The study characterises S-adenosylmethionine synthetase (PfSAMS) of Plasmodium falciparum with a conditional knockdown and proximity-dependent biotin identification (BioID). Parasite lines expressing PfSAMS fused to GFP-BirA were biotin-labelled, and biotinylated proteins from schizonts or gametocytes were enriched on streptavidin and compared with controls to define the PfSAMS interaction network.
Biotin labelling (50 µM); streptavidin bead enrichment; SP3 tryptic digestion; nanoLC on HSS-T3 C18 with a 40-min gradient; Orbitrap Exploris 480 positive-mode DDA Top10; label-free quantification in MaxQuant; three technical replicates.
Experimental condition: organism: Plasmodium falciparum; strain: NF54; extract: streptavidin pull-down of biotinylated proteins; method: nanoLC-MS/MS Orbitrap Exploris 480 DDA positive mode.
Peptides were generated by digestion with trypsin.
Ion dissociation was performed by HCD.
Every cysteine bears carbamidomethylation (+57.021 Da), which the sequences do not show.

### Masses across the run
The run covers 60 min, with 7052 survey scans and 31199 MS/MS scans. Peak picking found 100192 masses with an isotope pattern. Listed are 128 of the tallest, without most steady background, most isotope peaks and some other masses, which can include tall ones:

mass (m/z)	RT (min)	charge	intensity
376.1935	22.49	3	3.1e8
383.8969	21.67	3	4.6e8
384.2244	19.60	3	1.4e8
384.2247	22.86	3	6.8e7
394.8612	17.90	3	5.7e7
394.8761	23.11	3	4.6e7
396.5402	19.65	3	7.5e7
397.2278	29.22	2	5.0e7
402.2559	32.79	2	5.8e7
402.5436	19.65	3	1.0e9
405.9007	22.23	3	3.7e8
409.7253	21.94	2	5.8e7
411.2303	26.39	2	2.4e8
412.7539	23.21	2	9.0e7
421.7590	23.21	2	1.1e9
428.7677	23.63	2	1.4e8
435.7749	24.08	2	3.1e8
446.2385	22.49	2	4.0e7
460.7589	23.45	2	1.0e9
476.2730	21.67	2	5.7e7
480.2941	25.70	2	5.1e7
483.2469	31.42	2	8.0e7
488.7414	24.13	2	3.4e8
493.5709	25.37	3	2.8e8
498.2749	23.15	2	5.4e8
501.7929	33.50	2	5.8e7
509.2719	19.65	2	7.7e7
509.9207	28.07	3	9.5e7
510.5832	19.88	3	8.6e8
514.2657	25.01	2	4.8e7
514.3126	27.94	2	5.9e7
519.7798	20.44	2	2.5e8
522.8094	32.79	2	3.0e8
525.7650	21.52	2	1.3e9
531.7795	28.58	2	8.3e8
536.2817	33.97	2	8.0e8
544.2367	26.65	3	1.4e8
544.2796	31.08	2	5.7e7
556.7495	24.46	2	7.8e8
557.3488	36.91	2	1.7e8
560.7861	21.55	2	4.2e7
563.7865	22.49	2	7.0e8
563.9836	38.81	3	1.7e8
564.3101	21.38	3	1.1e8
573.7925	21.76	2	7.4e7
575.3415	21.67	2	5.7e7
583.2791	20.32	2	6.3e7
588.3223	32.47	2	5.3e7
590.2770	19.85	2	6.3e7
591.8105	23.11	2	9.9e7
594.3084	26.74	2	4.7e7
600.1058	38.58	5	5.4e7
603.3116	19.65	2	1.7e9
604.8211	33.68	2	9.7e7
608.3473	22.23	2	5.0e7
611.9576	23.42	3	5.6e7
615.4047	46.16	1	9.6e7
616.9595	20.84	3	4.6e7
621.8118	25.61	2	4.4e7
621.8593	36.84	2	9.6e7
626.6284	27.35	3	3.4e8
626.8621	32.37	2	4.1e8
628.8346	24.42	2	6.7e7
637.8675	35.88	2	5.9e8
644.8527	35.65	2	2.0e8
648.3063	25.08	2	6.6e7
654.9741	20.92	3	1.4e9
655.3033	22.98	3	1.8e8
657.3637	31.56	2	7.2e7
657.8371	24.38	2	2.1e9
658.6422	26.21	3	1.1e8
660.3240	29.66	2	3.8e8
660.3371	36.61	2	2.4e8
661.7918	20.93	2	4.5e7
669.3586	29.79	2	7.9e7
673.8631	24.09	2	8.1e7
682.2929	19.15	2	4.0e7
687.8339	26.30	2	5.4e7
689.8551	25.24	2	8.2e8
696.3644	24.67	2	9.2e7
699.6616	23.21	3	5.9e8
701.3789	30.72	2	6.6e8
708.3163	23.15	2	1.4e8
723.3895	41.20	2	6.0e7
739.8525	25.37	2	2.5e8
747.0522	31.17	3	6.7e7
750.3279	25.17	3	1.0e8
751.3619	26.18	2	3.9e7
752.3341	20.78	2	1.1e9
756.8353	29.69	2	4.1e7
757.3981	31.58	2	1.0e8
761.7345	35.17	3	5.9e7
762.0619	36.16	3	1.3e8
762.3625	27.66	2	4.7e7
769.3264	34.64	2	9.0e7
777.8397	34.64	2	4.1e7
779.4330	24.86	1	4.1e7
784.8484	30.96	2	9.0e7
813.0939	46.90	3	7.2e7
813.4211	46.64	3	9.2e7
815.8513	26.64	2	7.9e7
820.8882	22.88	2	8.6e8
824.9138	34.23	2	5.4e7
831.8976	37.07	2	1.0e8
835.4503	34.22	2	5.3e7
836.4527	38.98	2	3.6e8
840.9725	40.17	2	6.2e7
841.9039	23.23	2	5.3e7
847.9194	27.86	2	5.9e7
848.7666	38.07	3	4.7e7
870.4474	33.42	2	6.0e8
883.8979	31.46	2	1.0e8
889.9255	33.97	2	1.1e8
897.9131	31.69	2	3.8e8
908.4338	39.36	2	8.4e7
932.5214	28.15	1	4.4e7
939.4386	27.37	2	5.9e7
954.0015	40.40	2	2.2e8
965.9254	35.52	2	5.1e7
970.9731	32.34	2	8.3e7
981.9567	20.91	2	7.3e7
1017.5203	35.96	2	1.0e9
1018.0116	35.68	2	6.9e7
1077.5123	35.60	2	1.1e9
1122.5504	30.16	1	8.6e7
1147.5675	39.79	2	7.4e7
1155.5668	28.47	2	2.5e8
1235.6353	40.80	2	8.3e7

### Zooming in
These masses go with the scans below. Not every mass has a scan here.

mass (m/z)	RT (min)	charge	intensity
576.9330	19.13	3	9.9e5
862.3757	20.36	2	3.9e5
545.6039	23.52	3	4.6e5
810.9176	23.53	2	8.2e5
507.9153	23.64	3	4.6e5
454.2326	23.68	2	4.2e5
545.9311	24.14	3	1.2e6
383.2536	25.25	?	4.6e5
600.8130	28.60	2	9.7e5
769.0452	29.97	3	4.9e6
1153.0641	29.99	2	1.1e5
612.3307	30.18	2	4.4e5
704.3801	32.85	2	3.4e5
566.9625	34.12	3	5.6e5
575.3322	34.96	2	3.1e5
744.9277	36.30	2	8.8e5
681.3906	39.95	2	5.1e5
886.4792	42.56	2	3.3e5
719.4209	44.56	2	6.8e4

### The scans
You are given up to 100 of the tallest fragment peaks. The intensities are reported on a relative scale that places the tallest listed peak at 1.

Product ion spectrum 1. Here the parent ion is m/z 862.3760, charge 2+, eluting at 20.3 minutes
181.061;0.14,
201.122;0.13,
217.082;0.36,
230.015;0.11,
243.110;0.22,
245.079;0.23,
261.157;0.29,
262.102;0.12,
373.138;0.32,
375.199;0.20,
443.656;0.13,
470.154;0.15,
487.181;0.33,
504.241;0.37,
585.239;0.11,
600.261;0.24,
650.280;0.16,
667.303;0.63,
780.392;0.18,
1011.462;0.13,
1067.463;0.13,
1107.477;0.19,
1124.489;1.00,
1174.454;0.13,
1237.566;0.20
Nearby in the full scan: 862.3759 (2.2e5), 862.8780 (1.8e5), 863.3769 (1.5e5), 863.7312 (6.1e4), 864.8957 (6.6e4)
Hits:
* DEQNINDDIYENNK [secure, 99%]
Labelled peaks: a2 (217.082), int(QN) (243.110), b2 (245.079), y2 (261.157), b3 (373.138), y3 (375.199), b4-NH3 (470.154), b4 (487.181), y4 (504.241), b5 (600.261), y5-NH3 (650.280), y5 (667.303), y6 (780.392), y9-NH3 (1107.477), y9 (1124.489), y10 (1237.566)

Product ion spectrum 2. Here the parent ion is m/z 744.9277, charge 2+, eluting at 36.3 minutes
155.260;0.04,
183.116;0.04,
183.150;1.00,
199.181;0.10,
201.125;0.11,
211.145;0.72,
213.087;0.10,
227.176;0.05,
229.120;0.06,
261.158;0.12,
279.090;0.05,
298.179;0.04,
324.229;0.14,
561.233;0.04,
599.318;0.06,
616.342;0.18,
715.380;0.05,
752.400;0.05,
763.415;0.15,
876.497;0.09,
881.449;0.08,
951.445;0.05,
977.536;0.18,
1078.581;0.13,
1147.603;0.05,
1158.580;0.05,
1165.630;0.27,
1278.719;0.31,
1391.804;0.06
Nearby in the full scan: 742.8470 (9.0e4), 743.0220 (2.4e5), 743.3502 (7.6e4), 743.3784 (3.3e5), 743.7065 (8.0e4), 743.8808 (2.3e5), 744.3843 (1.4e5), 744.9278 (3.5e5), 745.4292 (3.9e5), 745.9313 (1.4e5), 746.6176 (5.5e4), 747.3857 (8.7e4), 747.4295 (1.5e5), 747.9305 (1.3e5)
Hits:
* PIISTTLFNQLNK [secure, 99%]
Labelled peaks: a2 (183.150), int(II-CO) (199.181), int(IS) (201.125), b2 (211.145), int(II) (227.176), y2 (261.158), b3 (324.229), y5-NH3 (599.318), y5 (616.342), y6 (763.415), y7 (876.497), y8 (977.536), y9 (1078.581), y10-H2O (1147.603), y10 (1165.630), y11 (1278.719), y12 (1391.804)

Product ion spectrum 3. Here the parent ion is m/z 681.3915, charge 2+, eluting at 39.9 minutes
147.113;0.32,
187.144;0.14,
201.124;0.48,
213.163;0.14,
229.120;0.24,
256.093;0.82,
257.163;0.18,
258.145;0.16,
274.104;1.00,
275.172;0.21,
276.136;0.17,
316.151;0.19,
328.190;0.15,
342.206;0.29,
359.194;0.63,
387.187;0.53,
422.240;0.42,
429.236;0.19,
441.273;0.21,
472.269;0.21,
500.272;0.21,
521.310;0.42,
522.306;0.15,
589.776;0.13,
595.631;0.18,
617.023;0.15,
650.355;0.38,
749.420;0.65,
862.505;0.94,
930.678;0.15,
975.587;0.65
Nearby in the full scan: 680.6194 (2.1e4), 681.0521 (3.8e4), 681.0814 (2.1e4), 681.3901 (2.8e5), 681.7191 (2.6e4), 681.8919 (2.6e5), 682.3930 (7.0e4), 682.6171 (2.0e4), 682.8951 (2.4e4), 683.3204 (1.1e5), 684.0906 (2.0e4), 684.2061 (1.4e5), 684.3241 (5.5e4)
Hits:
* ASDILLVEVFQK [secure, 99%]
Labelled peaks: y1 (147.113), int(DI-CO) (201.124), int(DI) (229.120), b3-H2O (256.093), y2-H2O (257.163), y2-NH3 (258.145), b3 (274.104), y2 (275.172), int(FQ) (276.136), int(SDI) (316.151), int(VEV) (328.190), a4 (359.194), b4 (387.187), y3 (422.240), int(SDIL) (429.236), int(LVEV) (441.273), b5 (500.272), y4 (521.310), y5 (650.355), y6 (749.420), y7 (862.505), y8 (975.587)

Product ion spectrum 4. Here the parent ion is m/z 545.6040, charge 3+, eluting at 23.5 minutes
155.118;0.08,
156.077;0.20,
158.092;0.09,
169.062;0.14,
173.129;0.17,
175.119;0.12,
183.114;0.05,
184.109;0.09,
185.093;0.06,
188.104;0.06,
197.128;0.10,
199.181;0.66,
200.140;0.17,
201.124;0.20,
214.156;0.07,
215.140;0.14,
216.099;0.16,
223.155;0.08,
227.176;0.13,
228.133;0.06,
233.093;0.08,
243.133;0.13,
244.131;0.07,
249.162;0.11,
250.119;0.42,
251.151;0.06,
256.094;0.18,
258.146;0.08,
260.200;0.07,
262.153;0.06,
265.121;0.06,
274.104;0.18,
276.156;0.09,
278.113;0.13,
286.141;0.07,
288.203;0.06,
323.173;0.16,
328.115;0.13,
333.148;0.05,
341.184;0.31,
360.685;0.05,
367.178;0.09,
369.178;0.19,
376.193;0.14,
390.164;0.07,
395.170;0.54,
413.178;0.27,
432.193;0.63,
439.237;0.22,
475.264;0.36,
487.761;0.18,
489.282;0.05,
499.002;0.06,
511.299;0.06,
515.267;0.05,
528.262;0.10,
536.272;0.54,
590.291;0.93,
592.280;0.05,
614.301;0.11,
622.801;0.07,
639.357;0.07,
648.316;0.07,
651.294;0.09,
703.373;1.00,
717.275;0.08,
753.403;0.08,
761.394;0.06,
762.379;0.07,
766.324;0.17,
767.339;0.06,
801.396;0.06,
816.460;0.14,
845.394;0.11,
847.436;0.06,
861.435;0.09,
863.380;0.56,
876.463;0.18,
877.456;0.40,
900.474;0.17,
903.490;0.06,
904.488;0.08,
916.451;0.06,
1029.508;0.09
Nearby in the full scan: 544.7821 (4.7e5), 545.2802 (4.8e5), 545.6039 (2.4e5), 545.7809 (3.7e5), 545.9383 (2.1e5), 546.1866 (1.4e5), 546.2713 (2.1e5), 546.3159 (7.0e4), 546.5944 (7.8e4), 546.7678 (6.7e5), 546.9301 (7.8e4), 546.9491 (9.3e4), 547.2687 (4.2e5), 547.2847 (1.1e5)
Hits:
* NYINTEFNGAHNLK [probable, 90%]
Labelled peaks: a2 (250.119), y2 (260.200), b2 (278.113), y4 (511.299), y9++ (515.267), y11-NH3++ (614.301), y11++ (622.801), y6 (639.357), y7 (753.403), y8 (900.474), y9 (1029.508)

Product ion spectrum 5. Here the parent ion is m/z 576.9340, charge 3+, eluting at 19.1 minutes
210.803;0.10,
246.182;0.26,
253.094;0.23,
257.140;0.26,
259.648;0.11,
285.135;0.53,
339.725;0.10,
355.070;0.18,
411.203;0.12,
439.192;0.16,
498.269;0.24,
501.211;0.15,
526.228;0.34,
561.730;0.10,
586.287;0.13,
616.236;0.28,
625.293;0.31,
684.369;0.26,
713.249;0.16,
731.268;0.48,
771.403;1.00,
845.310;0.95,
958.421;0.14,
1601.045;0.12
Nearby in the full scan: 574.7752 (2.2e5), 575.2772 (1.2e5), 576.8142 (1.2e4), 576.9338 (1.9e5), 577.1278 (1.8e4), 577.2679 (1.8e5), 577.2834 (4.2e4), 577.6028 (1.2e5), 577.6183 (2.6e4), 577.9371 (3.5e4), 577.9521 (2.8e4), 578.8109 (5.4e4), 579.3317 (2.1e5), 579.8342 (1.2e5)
Hits:
* HFTDDDNISSVHDVK [secure, 99%]
Labelled peaks: y2 (246.182), int(HD) (253.094), a2 (257.140), b2 (285.135), int(SSVH) (411.203), int(SVHD) (439.192), y4 (498.269), b4 (501.211), b5 (616.236), y6 (684.369), b6-H2O (713.249), b6 (731.268), y7 (771.403), b7 (845.310)

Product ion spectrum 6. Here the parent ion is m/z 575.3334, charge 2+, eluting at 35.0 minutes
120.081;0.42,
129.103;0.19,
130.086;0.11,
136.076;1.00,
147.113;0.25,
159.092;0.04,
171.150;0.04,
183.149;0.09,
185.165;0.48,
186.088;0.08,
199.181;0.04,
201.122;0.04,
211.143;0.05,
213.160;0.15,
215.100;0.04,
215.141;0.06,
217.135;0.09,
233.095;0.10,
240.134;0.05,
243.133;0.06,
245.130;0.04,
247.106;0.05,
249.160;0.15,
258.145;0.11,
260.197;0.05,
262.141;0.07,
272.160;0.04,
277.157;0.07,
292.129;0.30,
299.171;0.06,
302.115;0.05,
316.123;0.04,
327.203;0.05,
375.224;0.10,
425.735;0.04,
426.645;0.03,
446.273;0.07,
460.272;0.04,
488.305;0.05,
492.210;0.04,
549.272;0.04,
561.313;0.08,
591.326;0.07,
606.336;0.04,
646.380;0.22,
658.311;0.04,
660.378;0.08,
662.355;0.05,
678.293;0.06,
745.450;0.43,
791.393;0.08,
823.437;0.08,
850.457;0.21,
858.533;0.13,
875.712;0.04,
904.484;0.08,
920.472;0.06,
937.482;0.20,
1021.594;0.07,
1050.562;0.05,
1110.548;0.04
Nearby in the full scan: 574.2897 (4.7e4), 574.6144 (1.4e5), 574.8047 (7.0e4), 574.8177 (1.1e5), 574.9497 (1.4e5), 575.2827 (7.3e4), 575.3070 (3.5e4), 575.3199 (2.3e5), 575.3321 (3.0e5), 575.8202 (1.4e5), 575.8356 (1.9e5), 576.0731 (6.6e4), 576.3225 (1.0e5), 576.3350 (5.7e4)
Hits:
* GAYLVSAILDK [secure, 99%]
Labelled peaks: y1-H2O (129.103), y1-NH3 (130.086), imm Y (136.076), y1 (147.113), int(VSA-H2O) (240.134), int(VSA) (258.145), y2 (262.141), int(SAI) (272.160), b3 (292.129), y3 (375.224), y4 (488.305), y6 (646.380), b7 (662.355), y7 (745.450), y8 (858.533), y9 (1021.594)

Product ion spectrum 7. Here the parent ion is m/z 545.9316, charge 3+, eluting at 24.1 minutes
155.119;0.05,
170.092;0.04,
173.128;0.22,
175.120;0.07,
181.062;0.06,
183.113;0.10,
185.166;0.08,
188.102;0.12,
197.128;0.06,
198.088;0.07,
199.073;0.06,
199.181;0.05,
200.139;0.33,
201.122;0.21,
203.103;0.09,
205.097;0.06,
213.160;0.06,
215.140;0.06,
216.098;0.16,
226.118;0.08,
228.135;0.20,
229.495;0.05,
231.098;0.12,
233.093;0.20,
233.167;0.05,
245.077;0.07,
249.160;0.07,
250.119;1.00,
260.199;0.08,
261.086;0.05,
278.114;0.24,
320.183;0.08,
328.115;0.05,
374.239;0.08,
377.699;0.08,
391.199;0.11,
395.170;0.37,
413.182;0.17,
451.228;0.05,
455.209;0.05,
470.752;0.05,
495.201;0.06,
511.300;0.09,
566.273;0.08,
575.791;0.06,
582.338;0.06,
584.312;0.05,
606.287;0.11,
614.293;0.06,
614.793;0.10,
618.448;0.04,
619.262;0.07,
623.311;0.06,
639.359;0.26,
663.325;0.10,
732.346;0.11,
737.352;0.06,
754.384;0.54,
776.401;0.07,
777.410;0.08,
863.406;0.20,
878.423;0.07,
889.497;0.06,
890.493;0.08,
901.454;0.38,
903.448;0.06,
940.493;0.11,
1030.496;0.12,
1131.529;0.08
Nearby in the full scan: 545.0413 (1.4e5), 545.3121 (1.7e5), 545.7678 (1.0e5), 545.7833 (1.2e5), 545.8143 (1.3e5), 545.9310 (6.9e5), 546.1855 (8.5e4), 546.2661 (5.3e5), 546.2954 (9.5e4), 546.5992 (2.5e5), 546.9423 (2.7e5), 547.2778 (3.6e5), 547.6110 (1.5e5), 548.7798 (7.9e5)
Relative to scan 4, the neutral mass is about 0.98 Da heavier. The peaks in common include scan 4's b2, y2, y4 and y6. Moved by the same mass: that scan's y7 to 754.384, y8 to 901.454, y9 to 1030.496.
Hits:
* NYINTEFN(+0.98)GAHNLK [secure, 99%]
Labelled peaks: int(NT-CO) (188.102), int(NT-H2O) (198.088), int(IN-CO) (200.139), int(TE-CO) (203.103), int(NT) (216.098), int(IN) (228.135), int(TE) (231.098), a2 (250.119), y2 (260.199), b2-NH3 (261.086), b2 (278.114), y6++ (320.183), y3 (374.239), y7++ (377.699), b3 (391.199), y8++ (451.228), y4 (511.300), y10++ (566.273), y5 (582.338), b5 (606.287), y11-H2O++ (614.293), y11-NH3++ (614.793), y6 (639.359), y7-NH3 (737.352), y7 (754.384), y8 (901.454), y9 (1030.496), y10 (1131.529)

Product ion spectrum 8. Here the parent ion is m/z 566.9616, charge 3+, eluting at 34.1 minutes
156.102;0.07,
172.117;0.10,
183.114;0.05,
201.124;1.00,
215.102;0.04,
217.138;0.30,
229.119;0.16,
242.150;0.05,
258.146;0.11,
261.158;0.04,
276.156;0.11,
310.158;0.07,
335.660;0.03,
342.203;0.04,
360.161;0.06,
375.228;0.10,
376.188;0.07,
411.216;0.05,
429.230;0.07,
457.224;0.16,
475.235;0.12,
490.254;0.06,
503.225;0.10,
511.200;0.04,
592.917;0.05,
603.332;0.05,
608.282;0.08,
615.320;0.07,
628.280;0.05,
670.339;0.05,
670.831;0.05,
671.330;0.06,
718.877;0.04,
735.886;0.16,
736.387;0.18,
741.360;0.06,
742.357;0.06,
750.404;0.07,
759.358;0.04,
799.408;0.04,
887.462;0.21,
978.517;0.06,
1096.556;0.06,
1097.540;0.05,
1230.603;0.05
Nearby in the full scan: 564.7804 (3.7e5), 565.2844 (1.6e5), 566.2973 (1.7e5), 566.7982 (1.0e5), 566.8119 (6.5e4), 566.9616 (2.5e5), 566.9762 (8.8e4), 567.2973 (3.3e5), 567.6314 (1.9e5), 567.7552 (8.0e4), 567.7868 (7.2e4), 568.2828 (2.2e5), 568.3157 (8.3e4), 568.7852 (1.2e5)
Hits:
* DILQNHDIFLDVEK [secure, 99%]
Labelled peaks: a2 (201.124), int(DV) (215.102), b2 (229.119), int(LQ) (242.150), y2-H2O (258.146), int(IF) (261.158), y2 (276.156), b3 (342.203), y3 (375.228), int(DIF) (376.188), b8++ (475.235), y4 (490.254), y5 (603.332), y10++ (615.320), y11-H2O++ (670.339), y11-NH3++ (670.831), y11-NH3++ iso1 (671.330), y12++ (735.886), y12++ iso1 (736.387), y6 (750.404), y8 (978.517), b9 (1096.556)

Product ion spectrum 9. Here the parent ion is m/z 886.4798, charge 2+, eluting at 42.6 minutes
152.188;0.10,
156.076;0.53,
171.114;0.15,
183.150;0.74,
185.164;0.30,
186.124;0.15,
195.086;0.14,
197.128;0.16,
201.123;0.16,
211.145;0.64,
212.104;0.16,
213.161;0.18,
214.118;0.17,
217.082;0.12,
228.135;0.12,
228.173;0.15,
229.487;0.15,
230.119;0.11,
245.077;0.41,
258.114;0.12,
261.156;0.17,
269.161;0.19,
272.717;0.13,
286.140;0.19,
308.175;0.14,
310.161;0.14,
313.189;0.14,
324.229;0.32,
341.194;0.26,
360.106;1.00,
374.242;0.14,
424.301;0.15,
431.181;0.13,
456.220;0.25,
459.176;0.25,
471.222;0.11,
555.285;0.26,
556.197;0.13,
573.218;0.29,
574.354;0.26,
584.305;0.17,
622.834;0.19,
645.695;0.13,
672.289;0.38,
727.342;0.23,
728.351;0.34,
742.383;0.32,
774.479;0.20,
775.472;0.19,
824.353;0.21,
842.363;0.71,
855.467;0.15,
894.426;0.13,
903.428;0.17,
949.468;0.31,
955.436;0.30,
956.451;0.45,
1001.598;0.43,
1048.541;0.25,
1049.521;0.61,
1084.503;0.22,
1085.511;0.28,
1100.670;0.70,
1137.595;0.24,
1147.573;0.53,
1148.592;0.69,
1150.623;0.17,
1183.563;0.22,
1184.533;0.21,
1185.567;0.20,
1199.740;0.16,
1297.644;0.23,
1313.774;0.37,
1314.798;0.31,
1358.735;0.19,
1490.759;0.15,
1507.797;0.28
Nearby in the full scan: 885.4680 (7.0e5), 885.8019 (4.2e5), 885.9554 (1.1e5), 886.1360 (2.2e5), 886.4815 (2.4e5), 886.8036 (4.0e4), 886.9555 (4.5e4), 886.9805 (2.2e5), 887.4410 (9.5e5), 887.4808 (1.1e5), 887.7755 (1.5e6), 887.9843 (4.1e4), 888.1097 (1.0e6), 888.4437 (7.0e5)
Hits:
* DEDVNVVNLSISLLNK [secure, 99%]
Labelled peaks: a2 (217.082), b2 (245.077), y2 (261.156), int(VNV) (313.189), b3 (360.106), y3 (374.242), a4 (431.181), b4 (459.176), b5-NH3 (556.197), b5 (573.218), y5 (574.354), b6 (672.289), y7 (774.479), y9 (1001.598), b10 (1085.511), y10 (1100.670), y11 (1199.740), y12 (1313.774)

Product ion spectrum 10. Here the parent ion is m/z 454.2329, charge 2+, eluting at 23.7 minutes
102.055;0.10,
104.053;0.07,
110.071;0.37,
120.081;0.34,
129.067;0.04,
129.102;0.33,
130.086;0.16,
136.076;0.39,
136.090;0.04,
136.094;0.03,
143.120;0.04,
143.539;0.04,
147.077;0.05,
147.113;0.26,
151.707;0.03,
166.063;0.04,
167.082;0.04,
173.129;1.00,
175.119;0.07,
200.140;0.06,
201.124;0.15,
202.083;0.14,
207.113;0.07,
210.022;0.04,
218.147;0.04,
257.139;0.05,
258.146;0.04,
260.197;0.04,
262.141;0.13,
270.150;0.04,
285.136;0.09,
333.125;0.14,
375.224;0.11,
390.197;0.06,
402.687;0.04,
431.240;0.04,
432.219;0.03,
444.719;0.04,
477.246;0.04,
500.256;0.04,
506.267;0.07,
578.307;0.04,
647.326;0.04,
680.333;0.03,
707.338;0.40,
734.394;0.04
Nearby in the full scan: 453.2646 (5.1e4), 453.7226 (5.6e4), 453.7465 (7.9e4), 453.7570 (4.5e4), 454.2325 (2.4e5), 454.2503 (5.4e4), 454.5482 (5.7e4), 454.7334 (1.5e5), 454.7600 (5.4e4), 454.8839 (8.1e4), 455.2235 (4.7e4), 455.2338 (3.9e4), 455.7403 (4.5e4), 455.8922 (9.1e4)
Hits:
* SLSNMLDK [secure, 98%]
Labelled peaks: imm M (104.053), y1-H2O (129.102), y1-NH3 (130.086), y1 (147.113), a2 (173.129), b2 (201.124), int(SN) (202.083), y2 (262.141), b3-H2O (270.150), int(SNM) (333.125), y3 (375.224), y4 (506.267), y6 (707.338)

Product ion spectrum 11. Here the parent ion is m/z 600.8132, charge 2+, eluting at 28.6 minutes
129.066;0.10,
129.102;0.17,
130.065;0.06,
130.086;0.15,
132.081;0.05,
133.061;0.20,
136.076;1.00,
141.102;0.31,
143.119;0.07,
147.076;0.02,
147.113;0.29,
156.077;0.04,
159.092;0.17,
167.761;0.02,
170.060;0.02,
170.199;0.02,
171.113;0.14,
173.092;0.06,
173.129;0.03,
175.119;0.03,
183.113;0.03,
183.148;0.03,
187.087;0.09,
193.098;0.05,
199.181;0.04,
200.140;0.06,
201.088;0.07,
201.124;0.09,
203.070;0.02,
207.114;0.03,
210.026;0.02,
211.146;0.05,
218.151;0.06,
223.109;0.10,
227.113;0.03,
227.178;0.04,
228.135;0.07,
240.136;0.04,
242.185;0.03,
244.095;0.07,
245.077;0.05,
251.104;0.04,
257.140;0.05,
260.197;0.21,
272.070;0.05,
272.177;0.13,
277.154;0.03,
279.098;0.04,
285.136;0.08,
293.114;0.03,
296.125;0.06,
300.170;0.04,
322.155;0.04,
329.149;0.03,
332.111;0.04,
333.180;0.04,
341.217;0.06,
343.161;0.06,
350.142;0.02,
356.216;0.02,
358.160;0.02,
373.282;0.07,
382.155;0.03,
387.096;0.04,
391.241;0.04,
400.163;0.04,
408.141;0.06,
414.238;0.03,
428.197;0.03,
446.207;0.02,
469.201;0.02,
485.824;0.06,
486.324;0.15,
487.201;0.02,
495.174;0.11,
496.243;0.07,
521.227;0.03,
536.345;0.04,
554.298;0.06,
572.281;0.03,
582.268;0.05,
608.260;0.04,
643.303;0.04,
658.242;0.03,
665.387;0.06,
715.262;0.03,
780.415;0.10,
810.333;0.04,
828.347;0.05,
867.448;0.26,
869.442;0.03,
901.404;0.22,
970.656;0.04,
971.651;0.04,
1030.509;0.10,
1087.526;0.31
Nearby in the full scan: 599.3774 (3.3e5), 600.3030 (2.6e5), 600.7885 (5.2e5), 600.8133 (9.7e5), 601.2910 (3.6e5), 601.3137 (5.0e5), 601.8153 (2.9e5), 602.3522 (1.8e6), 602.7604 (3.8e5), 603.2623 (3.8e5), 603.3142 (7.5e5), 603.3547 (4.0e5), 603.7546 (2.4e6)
Hits:
* LGYSDEYILK [secure, 99%]
Labelled peaks: y1-H2O (129.102), y1-NH3 (130.086), imm Y (136.076), a2 (143.119), y1 (147.113), b2 (171.113), y2-H2O (242.185), y2 (260.197), int(SDE) (332.111), y3 (373.282), int(DEY) (408.141), int(YSDE) (495.174), int(DEYI) (521.227), y4 (536.345), y5 (665.387), y6 (780.415), b7-H2O (810.333), b7 (828.347), y7 (867.448), y8 (1030.509), y9 (1087.526)

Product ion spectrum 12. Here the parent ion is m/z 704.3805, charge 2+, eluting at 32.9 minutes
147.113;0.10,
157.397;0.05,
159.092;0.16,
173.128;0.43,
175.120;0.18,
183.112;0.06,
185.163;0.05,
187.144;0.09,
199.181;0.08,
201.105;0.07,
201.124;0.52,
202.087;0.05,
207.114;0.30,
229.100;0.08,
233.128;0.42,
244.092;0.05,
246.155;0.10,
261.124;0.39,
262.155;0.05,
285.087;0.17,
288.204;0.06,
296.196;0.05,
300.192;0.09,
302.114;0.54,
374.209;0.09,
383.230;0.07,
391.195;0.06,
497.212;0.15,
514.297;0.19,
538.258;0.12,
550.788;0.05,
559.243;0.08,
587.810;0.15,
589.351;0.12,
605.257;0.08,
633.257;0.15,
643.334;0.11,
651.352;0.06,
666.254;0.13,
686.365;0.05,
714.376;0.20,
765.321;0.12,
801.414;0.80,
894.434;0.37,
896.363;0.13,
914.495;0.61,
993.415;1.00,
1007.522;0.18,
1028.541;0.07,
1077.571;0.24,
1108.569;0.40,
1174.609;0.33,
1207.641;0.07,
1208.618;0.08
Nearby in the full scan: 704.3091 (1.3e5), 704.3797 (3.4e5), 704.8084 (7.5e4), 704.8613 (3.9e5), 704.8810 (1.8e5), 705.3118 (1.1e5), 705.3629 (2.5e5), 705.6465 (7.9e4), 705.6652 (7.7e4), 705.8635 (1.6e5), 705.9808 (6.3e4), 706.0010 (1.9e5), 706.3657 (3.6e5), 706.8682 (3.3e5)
Hits:
* SLVTINELYEAR [secure, 99%]
Labelled peaks: a2 (173.128), y1 (175.120), b2-H2O (183.112), b2 (201.124), y2 (246.155), b3 (300.192), b4-H2O (383.230), y4 (538.258), y5 (651.352), y7 (894.434), y8 (1007.522), y9 (1108.569), y10 (1207.641)
Another precursor seems to contribute: WDIPMVCDESR (2+, m/z 704.31): b2 (302.114), y3 (391.195), y5 (666.254), y6 (765.321), y7 (896.363), y8 (993.415)

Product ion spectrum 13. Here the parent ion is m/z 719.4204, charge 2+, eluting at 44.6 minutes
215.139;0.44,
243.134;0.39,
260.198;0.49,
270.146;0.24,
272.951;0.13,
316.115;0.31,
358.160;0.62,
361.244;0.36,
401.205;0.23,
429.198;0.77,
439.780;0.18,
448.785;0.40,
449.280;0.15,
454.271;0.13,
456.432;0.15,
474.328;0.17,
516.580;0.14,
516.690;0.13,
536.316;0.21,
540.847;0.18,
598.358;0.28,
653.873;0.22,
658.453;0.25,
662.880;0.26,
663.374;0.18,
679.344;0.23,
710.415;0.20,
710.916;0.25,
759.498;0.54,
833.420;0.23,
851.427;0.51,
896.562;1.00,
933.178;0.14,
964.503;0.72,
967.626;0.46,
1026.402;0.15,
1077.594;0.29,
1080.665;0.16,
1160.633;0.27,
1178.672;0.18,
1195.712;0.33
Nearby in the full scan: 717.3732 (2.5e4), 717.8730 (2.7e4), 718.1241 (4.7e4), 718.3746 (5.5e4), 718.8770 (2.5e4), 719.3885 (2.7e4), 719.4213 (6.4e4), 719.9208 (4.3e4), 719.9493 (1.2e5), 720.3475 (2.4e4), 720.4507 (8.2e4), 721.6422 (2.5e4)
Hits:
* IEDAIHTAILTLK [probable, 85%]
* LEDAIHTAILTLK [outside chance, 10%]
Mass alone cannot separate the I and L versions.
Labelled peaks, assuming the first: a2 (215.139), b2 (243.134), y2 (260.198), int(EDA) (316.115), b3 (358.160), y3 (361.244), a4 (401.205), b4 (429.198), y8-H2O++ (439.780), y8++ (448.785), y4 (474.328), y10++ (540.847), y11++ (598.358), y12-H2O++ (653.873), y6 (658.453), y12++ (662.880), b6 (679.344), prec-H2O++ (710.415), prec-NH3++ (710.916), y7 (759.498), b8-H2O (833.420), b8 (851.427), y8 (896.562), b9 (964.503), b10 (1077.594), y10 (1080.665), b11-H2O (1160.633), y11-NH3 (1178.672), y11 (1195.712)

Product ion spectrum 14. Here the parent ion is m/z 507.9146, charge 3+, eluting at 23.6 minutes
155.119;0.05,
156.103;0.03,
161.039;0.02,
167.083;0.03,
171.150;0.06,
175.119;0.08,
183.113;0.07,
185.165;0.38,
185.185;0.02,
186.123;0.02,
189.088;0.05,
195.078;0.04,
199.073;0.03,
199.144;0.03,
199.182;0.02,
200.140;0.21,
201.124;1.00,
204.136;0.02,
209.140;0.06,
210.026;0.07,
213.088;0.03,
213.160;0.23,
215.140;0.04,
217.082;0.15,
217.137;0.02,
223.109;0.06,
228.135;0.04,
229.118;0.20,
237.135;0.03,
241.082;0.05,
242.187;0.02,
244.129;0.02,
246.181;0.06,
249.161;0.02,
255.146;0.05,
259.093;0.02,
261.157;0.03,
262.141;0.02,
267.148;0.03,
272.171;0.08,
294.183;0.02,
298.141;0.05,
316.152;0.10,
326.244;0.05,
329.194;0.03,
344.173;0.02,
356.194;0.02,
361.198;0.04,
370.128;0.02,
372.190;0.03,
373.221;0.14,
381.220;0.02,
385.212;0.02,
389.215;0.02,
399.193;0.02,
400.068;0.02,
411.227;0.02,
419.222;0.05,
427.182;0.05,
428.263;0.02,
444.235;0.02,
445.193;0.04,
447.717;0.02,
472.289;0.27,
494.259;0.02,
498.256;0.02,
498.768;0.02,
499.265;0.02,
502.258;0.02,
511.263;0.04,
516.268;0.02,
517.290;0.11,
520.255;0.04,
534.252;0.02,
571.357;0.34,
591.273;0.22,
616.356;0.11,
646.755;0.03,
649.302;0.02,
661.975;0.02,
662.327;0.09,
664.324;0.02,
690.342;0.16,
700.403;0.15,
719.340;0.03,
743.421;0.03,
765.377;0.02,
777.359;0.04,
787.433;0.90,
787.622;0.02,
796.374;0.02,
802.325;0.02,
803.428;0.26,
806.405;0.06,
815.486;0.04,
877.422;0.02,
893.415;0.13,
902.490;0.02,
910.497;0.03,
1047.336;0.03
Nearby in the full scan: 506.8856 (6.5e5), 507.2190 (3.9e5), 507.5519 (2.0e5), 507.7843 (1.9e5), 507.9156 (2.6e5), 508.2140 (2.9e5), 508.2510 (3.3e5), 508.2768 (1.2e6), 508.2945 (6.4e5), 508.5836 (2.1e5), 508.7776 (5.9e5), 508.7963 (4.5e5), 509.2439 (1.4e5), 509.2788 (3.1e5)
Hits:
* EEELKPFEMQNK [probable, 90%]
Labelled peaks: b2-H2O (241.082), y2-NH3 (244.129), b2 (259.093), y2 (261.157), y5-H2O++ (316.152), b3-H2O (370.128), y3-NH3 (372.190), y3 (389.215), y8-H2O++ (502.258), y8++ (511.263), y4 (520.255), y5 (649.302), y6 (796.374), y7 (893.415)

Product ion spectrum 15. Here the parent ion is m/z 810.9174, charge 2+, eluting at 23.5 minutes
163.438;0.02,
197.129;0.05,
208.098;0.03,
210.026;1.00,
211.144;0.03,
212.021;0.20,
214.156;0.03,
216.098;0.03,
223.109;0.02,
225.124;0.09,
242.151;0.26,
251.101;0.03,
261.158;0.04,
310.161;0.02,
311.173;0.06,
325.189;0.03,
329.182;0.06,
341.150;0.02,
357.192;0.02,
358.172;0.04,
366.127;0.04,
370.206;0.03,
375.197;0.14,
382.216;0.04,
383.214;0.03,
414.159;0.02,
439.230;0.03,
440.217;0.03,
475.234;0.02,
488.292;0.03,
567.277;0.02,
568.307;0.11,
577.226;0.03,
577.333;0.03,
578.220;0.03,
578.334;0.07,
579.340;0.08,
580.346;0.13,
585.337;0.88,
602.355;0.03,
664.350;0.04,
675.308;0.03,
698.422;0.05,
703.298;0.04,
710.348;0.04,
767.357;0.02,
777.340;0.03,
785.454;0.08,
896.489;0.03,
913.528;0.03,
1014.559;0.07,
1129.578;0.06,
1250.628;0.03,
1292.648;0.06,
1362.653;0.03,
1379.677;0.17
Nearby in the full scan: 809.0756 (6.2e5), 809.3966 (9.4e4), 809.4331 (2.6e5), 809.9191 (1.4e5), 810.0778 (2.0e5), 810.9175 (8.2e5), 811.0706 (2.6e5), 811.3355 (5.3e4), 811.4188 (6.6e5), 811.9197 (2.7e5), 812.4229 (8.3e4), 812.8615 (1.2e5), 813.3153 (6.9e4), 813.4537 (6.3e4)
Hits:
* IQSYDTQSIPINNK [secure, 99%]
Labelled peaks: int(IP) (211.144), a2 (214.156), int(QS) (216.098), int(SY-CO) (223.109), b2-NH3 (225.124), b2 (242.151), int(SY) (251.101), y2 (261.158), b3-H2O (311.173), int(PIN) (325.189), b3 (329.182), y3-H2O (357.192), y3-NH3 (358.172), y3 (375.197), int(PINN) (439.230), y4 (488.292), y5-NH3 (568.307), y5 (585.337), y6 (698.422), y7 (785.454), y8-NH3 (896.489), y8 (913.528), y9 (1014.559), y10 (1129.578), y11 (1292.648), y12-NH3 (1362.653), y12 (1379.677)

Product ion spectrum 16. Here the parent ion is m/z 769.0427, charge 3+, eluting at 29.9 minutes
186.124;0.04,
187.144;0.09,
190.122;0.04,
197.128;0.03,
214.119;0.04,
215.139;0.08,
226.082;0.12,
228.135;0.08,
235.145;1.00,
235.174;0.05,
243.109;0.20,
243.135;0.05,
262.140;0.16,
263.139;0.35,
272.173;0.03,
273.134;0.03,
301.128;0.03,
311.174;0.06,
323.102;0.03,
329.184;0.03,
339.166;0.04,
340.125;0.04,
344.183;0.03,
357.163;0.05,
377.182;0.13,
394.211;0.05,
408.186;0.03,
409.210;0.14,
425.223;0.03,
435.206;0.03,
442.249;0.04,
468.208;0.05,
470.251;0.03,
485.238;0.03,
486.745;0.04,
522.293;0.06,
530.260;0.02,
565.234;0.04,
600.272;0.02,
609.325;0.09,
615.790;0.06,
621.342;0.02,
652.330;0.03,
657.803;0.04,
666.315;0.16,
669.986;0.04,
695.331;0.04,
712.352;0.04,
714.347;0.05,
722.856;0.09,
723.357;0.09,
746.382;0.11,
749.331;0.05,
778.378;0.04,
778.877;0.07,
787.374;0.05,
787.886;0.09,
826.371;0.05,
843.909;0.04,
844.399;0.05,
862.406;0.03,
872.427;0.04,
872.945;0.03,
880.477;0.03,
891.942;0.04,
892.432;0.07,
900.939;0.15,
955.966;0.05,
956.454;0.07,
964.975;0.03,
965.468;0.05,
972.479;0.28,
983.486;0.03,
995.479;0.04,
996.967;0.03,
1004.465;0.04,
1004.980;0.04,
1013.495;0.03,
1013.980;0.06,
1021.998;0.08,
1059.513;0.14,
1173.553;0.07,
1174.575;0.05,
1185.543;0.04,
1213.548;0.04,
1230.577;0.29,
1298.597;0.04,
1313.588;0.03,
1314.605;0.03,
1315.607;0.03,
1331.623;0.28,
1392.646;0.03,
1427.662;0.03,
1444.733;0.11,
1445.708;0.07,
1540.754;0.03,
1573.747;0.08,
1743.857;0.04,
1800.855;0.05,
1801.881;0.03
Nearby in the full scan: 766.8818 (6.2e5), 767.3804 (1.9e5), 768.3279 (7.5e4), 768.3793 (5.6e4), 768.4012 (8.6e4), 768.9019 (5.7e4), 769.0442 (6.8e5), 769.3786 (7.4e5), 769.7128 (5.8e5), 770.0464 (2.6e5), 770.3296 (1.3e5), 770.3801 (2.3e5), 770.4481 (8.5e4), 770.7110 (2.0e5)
Hits:
* YVNQGGLELTGNSPEHSLFDK [secure, 99%]
Labelled peaks: int(VN-CO) (186.124), int(LT-CO) (187.144), int(LT-H2O) (197.128), int(VN) (214.119), int(LT) (215.139), int(GGL) (228.135), a2 (235.145), int(NQ) (243.109), int(LE) (243.135), y2 (262.140), b2 (263.139), int(ELT) (344.183), b3 (377.182), y3 (409.210), y8++ (486.745), y4 (522.293), y9++ (530.260), y5 (609.325), y11++ (615.790), y12-NH3++ (657.803), y12++ (666.315), b7-H2O (714.347), y13++ (722.856), y13++ iso1 (723.357), y6 (746.382), y14-H2O++ (778.378), y14-NH3++ (778.877), y14++ (787.374), y15++ (843.909), y16++ (872.427), y17-H2O++ (891.942), y17++ (900.939), y18-H2O++ (955.966), y18-NH3++ (956.454), y18++ (964.975), y18++ iso1 (965.468), y8 (972.479), b19-H2O++ (1013.495), b19-NH3++ (1013.980), y19++ (1021.998), y9 (1059.513), y10 (1173.553), y11-NH3 (1213.548), y11 (1230.577), y12-NH3 (1314.605), y12-NH3 iso1 (1315.607), y12 (1331.623), y13-NH3 (1427.662), y14 (1573.747), y16 (1743.857), y17 (1800.855)

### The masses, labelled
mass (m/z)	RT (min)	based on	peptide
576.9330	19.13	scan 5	HFTDDDNISSVHDVK
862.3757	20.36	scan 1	DEQNINDDIYENNK
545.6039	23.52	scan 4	NYINTEFNGAHNLK
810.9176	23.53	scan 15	IQSYDTQSIPINNK
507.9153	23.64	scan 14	EEELKPFEMQNK
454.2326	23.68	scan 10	SLSNMLDK
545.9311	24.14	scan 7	NYINTEFN(+0.98)GAHNLK
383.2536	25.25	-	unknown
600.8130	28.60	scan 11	LGYSDEYILK
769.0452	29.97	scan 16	YVNQGGLELTGNSPEHSLFDK
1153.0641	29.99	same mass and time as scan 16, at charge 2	YVNQGGLELTGNSPEHSLFDK
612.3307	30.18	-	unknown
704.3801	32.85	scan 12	SLVTINELYEAR
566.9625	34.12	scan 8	DILQNHDIFLDVEK
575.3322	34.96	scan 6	GAYLVSAILDK
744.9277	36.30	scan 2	PIISTTLFNQLNK
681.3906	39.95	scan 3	ASDILLVEVFQK
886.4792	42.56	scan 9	DEDVNVVNLSISLLNK
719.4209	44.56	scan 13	IEDAIHTAILTLK